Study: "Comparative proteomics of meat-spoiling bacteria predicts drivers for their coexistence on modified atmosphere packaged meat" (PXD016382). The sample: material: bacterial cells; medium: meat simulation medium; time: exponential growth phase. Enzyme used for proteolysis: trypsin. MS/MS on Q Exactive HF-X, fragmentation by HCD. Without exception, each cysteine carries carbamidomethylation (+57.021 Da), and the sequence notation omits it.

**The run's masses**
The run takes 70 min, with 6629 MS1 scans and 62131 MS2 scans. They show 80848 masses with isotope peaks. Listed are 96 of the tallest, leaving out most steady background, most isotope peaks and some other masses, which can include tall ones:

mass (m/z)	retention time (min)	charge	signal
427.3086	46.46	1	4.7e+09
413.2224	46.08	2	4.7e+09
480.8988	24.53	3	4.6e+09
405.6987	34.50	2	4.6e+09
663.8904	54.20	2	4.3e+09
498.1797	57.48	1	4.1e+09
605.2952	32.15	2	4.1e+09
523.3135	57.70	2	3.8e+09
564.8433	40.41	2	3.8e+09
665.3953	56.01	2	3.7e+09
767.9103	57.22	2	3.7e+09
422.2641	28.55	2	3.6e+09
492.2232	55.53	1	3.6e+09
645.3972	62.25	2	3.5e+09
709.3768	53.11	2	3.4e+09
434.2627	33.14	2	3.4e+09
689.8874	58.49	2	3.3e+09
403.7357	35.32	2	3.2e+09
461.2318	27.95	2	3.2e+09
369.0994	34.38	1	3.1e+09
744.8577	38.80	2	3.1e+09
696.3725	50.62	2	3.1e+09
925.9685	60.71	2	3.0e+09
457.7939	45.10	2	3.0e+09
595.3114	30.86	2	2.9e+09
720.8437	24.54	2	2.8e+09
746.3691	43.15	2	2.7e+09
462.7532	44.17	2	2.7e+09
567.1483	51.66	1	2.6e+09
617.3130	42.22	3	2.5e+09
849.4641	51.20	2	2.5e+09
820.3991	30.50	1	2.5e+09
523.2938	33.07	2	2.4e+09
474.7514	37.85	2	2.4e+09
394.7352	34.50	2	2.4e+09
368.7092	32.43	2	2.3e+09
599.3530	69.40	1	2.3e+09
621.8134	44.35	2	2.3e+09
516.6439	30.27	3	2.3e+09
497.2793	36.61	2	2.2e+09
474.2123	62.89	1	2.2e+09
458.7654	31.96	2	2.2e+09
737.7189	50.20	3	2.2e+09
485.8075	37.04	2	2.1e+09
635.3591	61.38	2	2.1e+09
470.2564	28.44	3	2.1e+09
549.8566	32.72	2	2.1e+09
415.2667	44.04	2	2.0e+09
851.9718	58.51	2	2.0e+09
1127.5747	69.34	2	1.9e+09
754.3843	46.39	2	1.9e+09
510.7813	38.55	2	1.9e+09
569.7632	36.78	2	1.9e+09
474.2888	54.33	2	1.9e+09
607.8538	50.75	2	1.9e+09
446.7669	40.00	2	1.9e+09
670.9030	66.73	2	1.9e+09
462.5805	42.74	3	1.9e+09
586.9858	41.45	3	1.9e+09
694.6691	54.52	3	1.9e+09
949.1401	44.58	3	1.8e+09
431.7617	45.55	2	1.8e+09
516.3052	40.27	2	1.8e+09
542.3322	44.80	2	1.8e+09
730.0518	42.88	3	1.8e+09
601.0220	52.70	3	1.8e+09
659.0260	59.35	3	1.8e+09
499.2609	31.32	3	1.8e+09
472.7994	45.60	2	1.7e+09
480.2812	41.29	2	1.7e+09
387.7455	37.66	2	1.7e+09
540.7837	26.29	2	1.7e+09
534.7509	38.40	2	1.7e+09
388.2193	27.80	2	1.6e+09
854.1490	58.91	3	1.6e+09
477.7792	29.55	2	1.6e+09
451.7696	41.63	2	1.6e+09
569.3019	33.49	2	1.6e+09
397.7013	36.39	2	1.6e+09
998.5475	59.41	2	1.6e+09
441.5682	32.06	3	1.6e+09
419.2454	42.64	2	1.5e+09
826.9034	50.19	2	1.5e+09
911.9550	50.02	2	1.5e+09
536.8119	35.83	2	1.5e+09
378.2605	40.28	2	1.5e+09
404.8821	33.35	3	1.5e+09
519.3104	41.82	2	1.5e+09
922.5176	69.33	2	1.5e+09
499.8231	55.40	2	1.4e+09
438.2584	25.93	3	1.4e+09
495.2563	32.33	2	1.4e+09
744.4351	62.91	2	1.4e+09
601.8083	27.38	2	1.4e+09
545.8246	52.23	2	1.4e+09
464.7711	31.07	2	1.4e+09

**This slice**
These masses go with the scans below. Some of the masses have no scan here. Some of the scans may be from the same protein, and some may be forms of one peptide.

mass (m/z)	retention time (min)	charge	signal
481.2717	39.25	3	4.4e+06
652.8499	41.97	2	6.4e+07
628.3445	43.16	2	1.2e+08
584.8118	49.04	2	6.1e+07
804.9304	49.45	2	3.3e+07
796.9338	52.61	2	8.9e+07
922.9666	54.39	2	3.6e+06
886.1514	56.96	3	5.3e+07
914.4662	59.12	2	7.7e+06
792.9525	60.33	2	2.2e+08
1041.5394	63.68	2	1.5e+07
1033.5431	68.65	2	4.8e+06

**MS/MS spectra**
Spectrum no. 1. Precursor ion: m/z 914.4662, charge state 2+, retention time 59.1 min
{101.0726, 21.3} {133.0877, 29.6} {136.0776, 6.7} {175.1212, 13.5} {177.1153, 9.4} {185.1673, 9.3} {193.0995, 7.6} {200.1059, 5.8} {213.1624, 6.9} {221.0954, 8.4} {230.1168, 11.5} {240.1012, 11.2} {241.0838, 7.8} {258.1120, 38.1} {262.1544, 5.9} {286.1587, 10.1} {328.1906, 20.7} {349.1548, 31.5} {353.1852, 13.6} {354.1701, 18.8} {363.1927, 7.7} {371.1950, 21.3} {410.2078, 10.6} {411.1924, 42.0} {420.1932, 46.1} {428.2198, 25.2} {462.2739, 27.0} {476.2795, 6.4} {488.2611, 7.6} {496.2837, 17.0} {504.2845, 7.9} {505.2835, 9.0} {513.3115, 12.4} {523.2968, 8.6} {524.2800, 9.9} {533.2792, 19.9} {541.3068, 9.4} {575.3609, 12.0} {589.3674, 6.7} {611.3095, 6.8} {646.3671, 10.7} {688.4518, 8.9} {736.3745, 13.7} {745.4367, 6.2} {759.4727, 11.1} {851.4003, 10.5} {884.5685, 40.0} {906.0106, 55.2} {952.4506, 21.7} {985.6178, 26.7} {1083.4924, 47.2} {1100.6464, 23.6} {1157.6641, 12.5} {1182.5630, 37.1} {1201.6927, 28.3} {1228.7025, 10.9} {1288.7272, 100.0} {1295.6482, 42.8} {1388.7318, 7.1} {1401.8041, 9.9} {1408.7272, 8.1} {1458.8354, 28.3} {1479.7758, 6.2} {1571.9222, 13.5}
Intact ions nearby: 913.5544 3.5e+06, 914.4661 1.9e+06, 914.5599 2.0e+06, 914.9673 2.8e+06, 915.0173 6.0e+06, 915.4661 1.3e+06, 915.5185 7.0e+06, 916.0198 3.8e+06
First choice: GYQAILVMTDTMSIER
Assignment confidence: 0.99
Protein: Cysteine synthase (cysK, A0AAW9JW30)
Assigned peaks: Q immonium 101.0726; Y immonium 136.0776; y1 175.1212; a2 193.0995; b2 221.0954; y2-H2O 286.1587; b3 349.1548; b4 420.1932; y4 504.2845; a5 505.2835; b5 533.2792; b6 646.3671; y6 736.3745; b7 745.4367; y7 851.4003; y8 952.4506; y9 1083.4924; y10 1182.5630; y11 1295.6482; y12 1408.7272; y13 1479.7758
Further peaks fit a co-eluting peptide: QELGISTDTPVLLSLSR (2+), giving b2 258.1120; y2 262.1544; b3 371.1950; b4 428.2198; y4 462.2739; b5 541.3068; y5 575.3609; y8 884.5685; y9 985.6178; y10 1100.6464; y11 1201.6927; y12 1288.7272; y13 1401.8041; y14 1458.8354; y15 1571.9222

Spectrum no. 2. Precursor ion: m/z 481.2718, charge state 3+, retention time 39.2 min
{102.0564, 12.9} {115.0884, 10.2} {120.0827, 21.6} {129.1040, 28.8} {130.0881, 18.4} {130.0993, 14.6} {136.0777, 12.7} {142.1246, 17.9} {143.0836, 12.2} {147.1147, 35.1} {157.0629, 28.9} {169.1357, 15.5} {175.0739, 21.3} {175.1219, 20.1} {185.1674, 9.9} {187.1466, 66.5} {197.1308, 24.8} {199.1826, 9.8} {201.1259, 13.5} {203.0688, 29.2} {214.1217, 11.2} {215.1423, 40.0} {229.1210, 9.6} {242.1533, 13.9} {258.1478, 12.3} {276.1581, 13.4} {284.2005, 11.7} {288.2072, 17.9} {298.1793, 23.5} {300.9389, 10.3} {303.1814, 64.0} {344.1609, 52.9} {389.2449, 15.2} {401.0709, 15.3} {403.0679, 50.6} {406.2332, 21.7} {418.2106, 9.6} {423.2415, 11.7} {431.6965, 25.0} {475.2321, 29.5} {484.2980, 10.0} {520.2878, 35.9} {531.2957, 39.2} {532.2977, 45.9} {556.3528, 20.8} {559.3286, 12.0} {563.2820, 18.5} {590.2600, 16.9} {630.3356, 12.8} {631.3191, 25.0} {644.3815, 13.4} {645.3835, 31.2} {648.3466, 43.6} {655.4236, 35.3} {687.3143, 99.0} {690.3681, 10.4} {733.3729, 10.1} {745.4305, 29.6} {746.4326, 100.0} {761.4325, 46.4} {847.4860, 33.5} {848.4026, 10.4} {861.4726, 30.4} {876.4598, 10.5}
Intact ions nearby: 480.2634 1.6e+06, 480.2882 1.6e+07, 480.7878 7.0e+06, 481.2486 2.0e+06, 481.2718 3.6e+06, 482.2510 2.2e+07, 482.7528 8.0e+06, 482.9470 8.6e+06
First choice: GKSVLAVVPDNGER via the M+1 peak
Assignment confidence: 0.90
Protein: Cysteine synthase (cysK, A0AAW9JW30)
Assigned peaks: E immonium 102.0564; y1 175.1219; y6 2+ 344.1609; y4 475.2321; b11-NH3 2+ 532.2977; b6 556.3528; y5 590.2600; b7 655.4236; y6 687.3143

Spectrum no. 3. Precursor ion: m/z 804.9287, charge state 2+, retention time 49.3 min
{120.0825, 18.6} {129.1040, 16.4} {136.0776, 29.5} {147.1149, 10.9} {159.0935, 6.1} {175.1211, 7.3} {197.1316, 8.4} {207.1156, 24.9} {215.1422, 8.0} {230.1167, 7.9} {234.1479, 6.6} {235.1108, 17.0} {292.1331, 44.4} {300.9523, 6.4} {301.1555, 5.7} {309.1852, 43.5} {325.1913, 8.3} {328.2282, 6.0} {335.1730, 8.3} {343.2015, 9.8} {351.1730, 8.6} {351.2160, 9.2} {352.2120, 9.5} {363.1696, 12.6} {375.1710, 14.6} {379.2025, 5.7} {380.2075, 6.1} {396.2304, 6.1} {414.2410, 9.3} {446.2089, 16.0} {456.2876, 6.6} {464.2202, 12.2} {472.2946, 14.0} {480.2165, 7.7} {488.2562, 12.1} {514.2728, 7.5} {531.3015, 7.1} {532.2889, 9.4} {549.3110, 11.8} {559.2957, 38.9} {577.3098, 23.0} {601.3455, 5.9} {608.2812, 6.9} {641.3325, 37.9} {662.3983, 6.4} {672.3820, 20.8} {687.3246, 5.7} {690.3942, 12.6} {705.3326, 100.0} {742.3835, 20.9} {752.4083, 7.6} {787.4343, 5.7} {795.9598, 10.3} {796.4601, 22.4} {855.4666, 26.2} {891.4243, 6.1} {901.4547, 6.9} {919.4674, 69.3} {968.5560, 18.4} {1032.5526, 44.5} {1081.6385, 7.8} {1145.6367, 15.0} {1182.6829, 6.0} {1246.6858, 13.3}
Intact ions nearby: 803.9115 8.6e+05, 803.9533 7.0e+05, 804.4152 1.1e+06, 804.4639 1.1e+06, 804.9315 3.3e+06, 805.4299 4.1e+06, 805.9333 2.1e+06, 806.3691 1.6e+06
First choice: no peptide assigned

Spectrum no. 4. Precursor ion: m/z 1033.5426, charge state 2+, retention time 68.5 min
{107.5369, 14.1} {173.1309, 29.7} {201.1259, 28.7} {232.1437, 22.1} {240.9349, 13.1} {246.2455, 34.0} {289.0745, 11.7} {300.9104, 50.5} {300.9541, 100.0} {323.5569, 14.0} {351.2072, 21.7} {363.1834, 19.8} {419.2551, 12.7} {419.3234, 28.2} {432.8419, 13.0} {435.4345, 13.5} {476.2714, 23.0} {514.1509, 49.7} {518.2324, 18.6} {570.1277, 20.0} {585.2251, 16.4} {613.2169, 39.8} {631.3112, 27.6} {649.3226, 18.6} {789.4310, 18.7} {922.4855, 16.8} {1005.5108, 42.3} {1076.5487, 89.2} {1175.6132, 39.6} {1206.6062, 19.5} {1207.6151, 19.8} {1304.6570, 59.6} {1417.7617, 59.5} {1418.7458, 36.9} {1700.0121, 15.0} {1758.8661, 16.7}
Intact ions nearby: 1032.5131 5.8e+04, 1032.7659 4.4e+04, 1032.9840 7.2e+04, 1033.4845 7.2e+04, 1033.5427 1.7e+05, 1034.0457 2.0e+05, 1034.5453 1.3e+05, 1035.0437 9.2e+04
First choice: TVYDGILEVASEEALLMGR
Assignment confidence: 0.99
Protein: Cysteine synthase (cysK, A0AAW9JW30)
Assigned peaks: a2 173.1309; b2 201.1259; y2 232.1437; y3 363.1834; y4 476.2714; b5-H2O 518.2324; b6-H2O 631.3112; b6 649.3226; y7 789.4310; y9 1005.5108; y10 1076.5487; y11 1175.6132; y12 1304.6570; y13 1417.7617

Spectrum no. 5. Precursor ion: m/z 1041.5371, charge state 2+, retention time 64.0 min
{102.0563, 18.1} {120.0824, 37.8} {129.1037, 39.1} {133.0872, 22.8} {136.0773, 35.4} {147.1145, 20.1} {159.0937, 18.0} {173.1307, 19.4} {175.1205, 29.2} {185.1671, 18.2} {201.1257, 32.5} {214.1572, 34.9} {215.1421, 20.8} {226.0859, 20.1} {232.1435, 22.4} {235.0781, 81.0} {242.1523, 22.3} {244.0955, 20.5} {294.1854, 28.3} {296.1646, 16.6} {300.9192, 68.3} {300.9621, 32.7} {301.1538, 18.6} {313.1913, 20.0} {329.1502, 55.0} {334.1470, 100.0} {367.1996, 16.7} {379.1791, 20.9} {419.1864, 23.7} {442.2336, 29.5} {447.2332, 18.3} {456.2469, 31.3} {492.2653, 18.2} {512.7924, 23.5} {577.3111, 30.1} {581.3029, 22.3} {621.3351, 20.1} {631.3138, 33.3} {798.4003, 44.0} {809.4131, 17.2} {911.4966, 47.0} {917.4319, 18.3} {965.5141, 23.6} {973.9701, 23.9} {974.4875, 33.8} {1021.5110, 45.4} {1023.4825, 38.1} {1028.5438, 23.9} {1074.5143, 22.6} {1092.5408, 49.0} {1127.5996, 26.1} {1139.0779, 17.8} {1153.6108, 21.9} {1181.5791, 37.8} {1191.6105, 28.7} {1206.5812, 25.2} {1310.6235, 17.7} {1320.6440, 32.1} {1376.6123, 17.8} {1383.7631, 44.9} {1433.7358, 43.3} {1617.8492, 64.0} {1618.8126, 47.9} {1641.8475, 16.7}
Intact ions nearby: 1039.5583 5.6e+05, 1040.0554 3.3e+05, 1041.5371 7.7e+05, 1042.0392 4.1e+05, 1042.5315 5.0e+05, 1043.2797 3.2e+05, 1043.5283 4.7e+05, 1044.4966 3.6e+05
Against scan 4, the neutral mass is about 15.99 Da heavier. Shared peaks include scan 4's b2 and y2. Moved by the same mass: scan 4's y3 to 379.1791, y4 to 492.2653, y9 to 1021.5110, y10 to 1092.5408, y11 to 1191.6105.
First choice: TVYDGILEVASEEALLM(ox)GR
Assignment confidence: 0.99
Protein: Cysteine synthase (cysK, A0AAW9JW30)
Assigned peaks: E immonium 102.0563; Y immonium 136.0773; a2 173.1307; y1 175.1205; b2 201.1257; y2 232.1435; y3 379.1791; y4 492.2653; b6-H2O 631.3138; y8-NH3 917.4319; y9 1021.5110; y10-CH4SO 1028.5438; y10-H2O 1074.5143; y10 1092.5408; y11 1191.6105; y12 1320.6440; y13 1433.7358

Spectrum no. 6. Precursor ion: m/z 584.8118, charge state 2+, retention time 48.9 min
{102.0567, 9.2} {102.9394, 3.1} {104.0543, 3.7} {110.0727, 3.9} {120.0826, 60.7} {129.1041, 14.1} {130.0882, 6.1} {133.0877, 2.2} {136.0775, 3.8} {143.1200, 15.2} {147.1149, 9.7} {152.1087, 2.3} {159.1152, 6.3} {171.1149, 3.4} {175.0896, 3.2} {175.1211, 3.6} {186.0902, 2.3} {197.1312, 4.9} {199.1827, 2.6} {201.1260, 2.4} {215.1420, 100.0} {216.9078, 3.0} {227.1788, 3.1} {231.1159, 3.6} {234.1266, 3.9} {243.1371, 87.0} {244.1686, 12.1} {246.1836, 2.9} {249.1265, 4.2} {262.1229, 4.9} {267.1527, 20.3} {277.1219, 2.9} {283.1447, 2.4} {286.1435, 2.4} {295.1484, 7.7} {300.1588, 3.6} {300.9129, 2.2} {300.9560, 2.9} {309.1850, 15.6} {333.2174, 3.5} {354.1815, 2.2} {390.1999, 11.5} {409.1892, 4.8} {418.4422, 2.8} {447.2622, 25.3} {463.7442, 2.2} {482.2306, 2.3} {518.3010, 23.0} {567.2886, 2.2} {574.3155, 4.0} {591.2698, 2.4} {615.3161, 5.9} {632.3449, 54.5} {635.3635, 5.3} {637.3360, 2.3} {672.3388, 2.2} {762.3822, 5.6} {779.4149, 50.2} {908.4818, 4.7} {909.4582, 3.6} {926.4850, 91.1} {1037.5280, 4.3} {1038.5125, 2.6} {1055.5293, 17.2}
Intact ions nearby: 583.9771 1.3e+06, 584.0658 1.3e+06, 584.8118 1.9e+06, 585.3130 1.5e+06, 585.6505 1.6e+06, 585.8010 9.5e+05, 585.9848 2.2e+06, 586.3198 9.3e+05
First choice: LEFFNAGGSVK
Assignment confidence: 0.99
Protein: Cysteine synthase (cysK, A0AAW9JW30)
Assigned peaks: E immonium 102.0567; F immonium 120.0826; y1-H2O 129.1041; y1-NH3 130.0882; y1 147.1149; internal-NA 186.0902; a2 215.1420; internal-FN-CO 234.1266; b2 243.1371; y2 246.1836; internal-EF-CO 249.1265; internal-FN 262.1229; internal-FF-CO 267.1527; internal-EF 277.1219; internal-FF 295.1484; y3 333.2174; internal-FFN 409.1892; y5 447.2622; y9 2+ 463.7442; y6 518.3010; y7-NH3 615.3161; y7 632.3449; y8-NH3 762.3822; y8 779.4149; y9-H2O 908.4818; y9-NH3 909.4582; y9 926.4850; y10-H2O 1037.5280; y10 1055.5293

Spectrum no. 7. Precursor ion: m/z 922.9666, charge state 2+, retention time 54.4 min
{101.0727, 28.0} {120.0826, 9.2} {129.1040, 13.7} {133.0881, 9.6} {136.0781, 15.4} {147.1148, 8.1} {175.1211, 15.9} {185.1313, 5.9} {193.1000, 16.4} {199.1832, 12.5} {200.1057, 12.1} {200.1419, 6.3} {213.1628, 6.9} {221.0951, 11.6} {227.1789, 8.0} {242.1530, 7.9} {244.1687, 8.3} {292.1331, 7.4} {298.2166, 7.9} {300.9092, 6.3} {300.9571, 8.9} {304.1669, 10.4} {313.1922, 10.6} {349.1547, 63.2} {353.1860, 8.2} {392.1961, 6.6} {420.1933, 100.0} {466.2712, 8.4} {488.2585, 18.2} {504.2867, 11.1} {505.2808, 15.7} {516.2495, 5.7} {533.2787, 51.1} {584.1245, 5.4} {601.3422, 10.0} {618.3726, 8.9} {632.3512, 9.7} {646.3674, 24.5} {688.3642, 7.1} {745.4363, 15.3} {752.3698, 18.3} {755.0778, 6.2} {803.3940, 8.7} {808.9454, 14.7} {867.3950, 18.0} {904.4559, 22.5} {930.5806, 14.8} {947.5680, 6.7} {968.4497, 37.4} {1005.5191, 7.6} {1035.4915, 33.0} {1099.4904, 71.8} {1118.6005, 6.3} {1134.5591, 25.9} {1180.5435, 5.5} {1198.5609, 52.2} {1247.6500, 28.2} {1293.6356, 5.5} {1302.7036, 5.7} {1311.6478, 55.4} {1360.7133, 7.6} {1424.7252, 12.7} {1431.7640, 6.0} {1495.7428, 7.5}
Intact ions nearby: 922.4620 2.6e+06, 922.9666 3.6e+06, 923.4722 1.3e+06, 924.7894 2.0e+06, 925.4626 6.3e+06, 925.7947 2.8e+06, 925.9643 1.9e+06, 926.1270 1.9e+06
First choice: GYQAILVMTDTM(ox)SIER via the M+1 peak
Assignment confidence: 0.99
Protein: Cysteine synthase (cysK, A0AAW9JW30)
Assigned peaks: Q immonium 101.0727; Y immonium 136.0781; y1 175.1211; internal-AI 185.1313; a2 193.1000; internal-IL-CO 199.1832; internal-QA 200.1057; internal-LV 213.1628; b2 221.0951; internal-IL 227.1789; internal-YQ 292.1331; internal-AIL 298.2166; y2 304.1669; internal-QAI 313.1922; b3 349.1547; a4 392.1961; b4 420.1933; y4 504.2867; a5 505.2808; b5-NH3 516.2495; b5 533.2787; a6 618.3726; b6 646.3674; b7 745.4363; y6 752.3698; y7 867.3950; y8 968.4497; y9-CH4SO 1035.4915; y9 1099.4904; y10-CH4SO 1134.5591; y10-H2O 1180.5435; y10 1198.5609; y11-CH4SO 1247.6500; y11-H2O 1293.6356; y11 1311.6478; y12 1424.7252; y13-CH4SO 1431.7640

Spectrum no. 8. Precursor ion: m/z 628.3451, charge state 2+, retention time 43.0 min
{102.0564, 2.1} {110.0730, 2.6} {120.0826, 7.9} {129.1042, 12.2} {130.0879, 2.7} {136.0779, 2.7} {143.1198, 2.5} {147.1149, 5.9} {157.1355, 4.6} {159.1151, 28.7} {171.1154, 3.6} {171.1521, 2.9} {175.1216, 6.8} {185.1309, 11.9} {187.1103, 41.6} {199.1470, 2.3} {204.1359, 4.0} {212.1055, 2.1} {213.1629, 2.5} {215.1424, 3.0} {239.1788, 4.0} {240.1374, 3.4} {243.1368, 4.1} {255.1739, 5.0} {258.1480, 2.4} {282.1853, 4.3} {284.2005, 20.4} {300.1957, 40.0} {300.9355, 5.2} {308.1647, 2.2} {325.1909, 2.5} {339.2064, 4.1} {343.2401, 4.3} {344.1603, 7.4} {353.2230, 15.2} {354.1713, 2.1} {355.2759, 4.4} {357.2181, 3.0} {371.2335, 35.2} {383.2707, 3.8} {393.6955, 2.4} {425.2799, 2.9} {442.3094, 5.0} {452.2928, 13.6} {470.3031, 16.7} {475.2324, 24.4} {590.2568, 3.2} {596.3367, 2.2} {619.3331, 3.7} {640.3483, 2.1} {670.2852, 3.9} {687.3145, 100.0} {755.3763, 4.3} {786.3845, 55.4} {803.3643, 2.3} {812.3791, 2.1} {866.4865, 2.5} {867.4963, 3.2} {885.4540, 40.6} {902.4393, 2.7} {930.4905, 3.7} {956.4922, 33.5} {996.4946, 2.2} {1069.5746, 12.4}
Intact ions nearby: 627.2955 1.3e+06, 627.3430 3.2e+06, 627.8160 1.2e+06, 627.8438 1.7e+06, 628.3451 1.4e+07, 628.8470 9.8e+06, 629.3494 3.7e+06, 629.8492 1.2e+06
First choice: SVLAVVPDNGER
Assignment confidence: 0.99
Protein: Cysteine synthase (cysK, A0AAW9JW30)
Assigned peaks: E immonium 102.0564; internal-AV-CO 143.1198; internal-LA-CO 157.1355; a2 159.1151; internal-AV 171.1154; internal-VV-CO 171.1521; y1 175.1216; internal-LA 185.1309; b2 187.1103; internal-VV 199.1470; internal-VL 213.1629; b3-H2O 282.1853; internal-VLA 284.2005; b3 300.1957; a4 343.2401; y6 2+ 344.1603; b4-H2O 353.2230; b4 371.2335; internal-VLAV 383.2707; y7 2+ 393.6955; a5 442.3094; b5-H2O 452.2928; b5 470.3031; y4 475.2324; y5 590.2568; precursor-H2O 2+ 619.3331; y6-NH3 670.2852; y6 687.3145; y7 786.3845; y8 885.4540; y9 956.4922; y10 1069.5746

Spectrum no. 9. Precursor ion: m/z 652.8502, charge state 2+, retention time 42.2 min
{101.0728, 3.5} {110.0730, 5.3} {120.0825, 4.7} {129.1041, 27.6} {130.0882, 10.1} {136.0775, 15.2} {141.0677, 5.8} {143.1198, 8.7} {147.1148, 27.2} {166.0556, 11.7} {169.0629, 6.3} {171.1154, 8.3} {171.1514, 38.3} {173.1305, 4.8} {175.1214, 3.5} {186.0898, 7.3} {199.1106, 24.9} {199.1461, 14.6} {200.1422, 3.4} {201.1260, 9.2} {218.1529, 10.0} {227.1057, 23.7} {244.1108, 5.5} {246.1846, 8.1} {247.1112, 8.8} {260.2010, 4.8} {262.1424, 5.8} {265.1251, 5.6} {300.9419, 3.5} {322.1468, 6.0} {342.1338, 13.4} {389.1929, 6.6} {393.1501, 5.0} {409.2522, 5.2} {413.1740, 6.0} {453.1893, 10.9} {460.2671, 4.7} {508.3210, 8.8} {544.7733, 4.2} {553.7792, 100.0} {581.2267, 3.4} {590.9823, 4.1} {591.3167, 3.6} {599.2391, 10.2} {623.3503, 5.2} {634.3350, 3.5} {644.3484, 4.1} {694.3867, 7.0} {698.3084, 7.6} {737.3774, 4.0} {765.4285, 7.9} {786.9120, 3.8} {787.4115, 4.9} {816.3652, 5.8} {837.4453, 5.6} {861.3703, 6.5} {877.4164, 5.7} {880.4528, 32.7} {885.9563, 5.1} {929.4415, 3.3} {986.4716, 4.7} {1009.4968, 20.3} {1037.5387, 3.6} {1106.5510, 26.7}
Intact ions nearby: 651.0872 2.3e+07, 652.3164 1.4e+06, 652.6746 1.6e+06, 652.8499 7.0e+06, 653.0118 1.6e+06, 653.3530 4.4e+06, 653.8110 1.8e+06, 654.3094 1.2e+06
First choice: VVPEDAADVYVK
Assignment confidence: 0.99
Protein: Cysteine synthase (cysK, A0AAW9JW30)
Assigned peaks: y1-H2O 129.1041; y1-NH3 130.0882; Y immonium 136.0775; y1 147.1148; a2 171.1514; internal-PE-CO 199.1106; b2 199.1461; internal-PE 227.1057; y2 246.1846; internal-PED 342.1338; y3 409.2522; internal-PEDA 413.1740; y4 508.3210; y10-H2O 2+ 544.7733; y10 2+ 553.7792; internal-PEDAAD 599.2391; y5 623.3503; y6 694.3867; y7 765.4285; y8 880.4528; y9 1009.4968; y10 1106.5510

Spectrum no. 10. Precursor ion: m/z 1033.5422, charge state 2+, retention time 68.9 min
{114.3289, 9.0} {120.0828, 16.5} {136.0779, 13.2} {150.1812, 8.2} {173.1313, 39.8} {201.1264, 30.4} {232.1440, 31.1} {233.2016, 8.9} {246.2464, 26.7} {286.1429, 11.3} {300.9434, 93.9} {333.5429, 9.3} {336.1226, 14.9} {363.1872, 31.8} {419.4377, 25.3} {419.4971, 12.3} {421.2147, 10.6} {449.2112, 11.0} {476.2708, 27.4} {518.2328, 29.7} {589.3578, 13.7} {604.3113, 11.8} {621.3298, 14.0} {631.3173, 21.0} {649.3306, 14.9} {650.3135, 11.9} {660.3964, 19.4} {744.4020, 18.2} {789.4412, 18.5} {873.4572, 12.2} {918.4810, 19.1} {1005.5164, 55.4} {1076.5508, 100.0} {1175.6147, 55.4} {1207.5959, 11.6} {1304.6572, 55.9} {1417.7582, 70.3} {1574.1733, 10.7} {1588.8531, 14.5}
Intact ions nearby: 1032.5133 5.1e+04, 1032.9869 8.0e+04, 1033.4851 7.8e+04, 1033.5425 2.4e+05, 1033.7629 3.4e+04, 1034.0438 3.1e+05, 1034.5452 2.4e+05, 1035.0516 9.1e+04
The same precursor as scan 4 and at about the same time. The peaks in common include that scan's y3, y4, y7, y9, y10, y11, y12 and y13.
First choice: TVYDGILEVASEEALLMGR
Assignment confidence: 0.99
Protein: Cysteine synthase (cysK, A0AAW9JW30)
Assigned peaks: Y immonium 136.0779; a2 173.1313; b2 201.1264; y2 232.1440; internal-DGI 286.1429; internal-YDG 336.1226; y3 363.1872; internal-YDGI 449.2112; y4 476.2708; b5-H2O 518.2328; y5 589.3578; a6 621.3298; b6-H2O 631.3173; b6 649.3306; y6 660.3964; b7-H2O 744.4020; y7 789.4412; b8-H2O 873.4572; y8 918.4810; y9 1005.5164; y10 1076.5508; y11 1175.6147; y12 1304.6572; y13 1417.7582

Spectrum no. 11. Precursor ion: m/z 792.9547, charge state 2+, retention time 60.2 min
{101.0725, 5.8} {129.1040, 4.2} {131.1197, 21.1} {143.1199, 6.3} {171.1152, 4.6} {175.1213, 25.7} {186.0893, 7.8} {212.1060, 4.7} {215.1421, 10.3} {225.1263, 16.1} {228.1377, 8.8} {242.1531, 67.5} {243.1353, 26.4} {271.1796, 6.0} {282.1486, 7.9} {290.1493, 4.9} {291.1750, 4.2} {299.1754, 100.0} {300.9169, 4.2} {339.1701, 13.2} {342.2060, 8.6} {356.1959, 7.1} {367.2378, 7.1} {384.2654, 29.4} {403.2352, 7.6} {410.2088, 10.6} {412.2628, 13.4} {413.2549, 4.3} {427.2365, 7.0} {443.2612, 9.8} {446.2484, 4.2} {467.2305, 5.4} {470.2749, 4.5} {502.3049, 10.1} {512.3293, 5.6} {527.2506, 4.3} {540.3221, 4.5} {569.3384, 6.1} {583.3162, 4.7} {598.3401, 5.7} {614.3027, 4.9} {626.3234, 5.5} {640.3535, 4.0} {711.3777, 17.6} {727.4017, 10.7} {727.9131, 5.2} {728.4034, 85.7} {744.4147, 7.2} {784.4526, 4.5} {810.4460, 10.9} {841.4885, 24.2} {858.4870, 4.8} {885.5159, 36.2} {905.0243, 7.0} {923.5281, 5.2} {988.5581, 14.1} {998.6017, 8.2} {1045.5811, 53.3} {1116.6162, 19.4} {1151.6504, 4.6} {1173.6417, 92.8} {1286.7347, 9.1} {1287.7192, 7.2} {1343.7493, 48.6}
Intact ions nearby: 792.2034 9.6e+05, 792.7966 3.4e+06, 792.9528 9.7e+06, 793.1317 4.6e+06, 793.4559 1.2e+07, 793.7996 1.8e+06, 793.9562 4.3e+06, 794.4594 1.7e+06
First choice: IQGIGAGFIPEVLDR
Assignment confidence: 0.99
Protein: Cysteine synthase (cysK, A0AAW9JW30)
Assigned peaks: Q immonium 101.0725; internal-GI-CO 143.1199; internal-GI 171.1152; y1 175.1213; internal-QG 186.0893; b2-NH3 225.1263; internal-GIG 228.1377; b2 242.1531; a3 271.1796; b3-NH3 282.1486; y2 290.1493; b3 299.1754; internal-QGIG 356.1959; a4 384.2654; y3 403.2352; b4 412.2628; y4 502.3049; a6 512.3293; b6 540.3221; y6-NH3 711.3777; y14-H2O 2+ 727.4017; y6 728.4034; b8 744.4147; y7 841.4885; y8 988.5581; y9 1045.5811; y10 1116.6162; y11 1173.6417; y12 1286.7347; y13 1343.7493
Further peaks fit a co-eluting peptide: LEVAGVPKDELQVLPNLSDVIK (3+), giving b2 243.1353; b3 342.2060; b6 569.3384; y8 885.5159; y9 998.6017; b11 1151.6504

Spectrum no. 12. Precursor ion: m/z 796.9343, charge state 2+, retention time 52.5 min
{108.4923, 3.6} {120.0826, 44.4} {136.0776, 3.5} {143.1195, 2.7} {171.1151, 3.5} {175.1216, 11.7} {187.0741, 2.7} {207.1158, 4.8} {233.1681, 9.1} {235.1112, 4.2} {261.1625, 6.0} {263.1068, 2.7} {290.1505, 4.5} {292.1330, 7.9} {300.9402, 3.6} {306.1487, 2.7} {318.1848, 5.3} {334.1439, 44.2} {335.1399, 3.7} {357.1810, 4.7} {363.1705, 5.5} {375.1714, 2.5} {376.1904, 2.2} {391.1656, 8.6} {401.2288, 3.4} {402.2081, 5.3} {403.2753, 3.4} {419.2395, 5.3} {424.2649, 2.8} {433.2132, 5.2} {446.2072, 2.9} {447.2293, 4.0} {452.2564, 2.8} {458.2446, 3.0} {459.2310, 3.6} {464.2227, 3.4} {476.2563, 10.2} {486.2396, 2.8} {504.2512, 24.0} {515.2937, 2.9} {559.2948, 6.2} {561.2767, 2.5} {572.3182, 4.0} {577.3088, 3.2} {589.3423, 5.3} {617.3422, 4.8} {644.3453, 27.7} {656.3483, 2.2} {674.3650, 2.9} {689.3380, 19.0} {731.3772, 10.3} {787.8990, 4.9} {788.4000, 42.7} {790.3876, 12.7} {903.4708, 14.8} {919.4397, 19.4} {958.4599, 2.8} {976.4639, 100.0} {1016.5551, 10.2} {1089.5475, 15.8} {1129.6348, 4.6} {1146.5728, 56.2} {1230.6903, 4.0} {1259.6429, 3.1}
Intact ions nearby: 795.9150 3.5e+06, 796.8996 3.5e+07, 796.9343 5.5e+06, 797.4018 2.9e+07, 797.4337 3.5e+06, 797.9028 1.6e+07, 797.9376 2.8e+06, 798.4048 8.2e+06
First choice: AYGATLILTPGAEGMK
Assignment confidence: 0.99
Protein: Cysteine synthase (cysK, A0AAW9JW30)
Assigned peaks: Y immonium 136.0776; a2 207.1158; b2 235.1112; b3 292.1330; b4 363.1705; b5-H2O 446.2072; b5 464.2227; b6-H2O 559.2948; b6 577.3088; y7 689.3380; y8 790.3876; y9 903.4708; y10 1016.5551; b12 1129.6348; y12 1230.6903
Further peaks fit a co-eluting peptide: ADFIGIGMGSPGTVDR (2+), giving y1 175.1216; b2 187.0741; y2 290.1505; b3 334.1439; b4 447.2293; b5 504.2512; y6 644.3453; y7 731.3772; y8 788.4000; y9 919.4397; y10 976.4639; y11 1089.5475; y12 1146.5728

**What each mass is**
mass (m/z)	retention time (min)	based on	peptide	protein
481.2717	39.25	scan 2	GKSVLAVVPDNGER via the M+1 peak	cysK
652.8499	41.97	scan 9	VVPEDAADVYVK	cysK
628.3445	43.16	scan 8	SVLAVVPDNGER	cysK
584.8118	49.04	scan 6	LEFFNAGGSVK	cysK
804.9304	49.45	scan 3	not assigned	-
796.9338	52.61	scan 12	AYGATLILTPGAEGMK	cysK
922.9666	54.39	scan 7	GYQAILVMTDTM(ox)SIER via the M+1 peak	cysK
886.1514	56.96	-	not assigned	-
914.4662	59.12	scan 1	GYQAILVMTDTMSIER	cysK
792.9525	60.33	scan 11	IQGIGAGFIPEVLDR	cysK
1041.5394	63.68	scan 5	TVYDGILEVASEEALLM(ox)GR	cysK
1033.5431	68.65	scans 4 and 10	TVYDGILEVASEEALLMGR	cysK

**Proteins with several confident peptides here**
- Scans 1, 2, 4, 5, 6, 7, 8, 9, 10, 11 and 12: 8 peptides of Cysteine synthase (cysK, A0AAW9JW30). These scans cover residues 23-45, 88-103, 109-124, 221-254 and 285-298 of its 311 residues.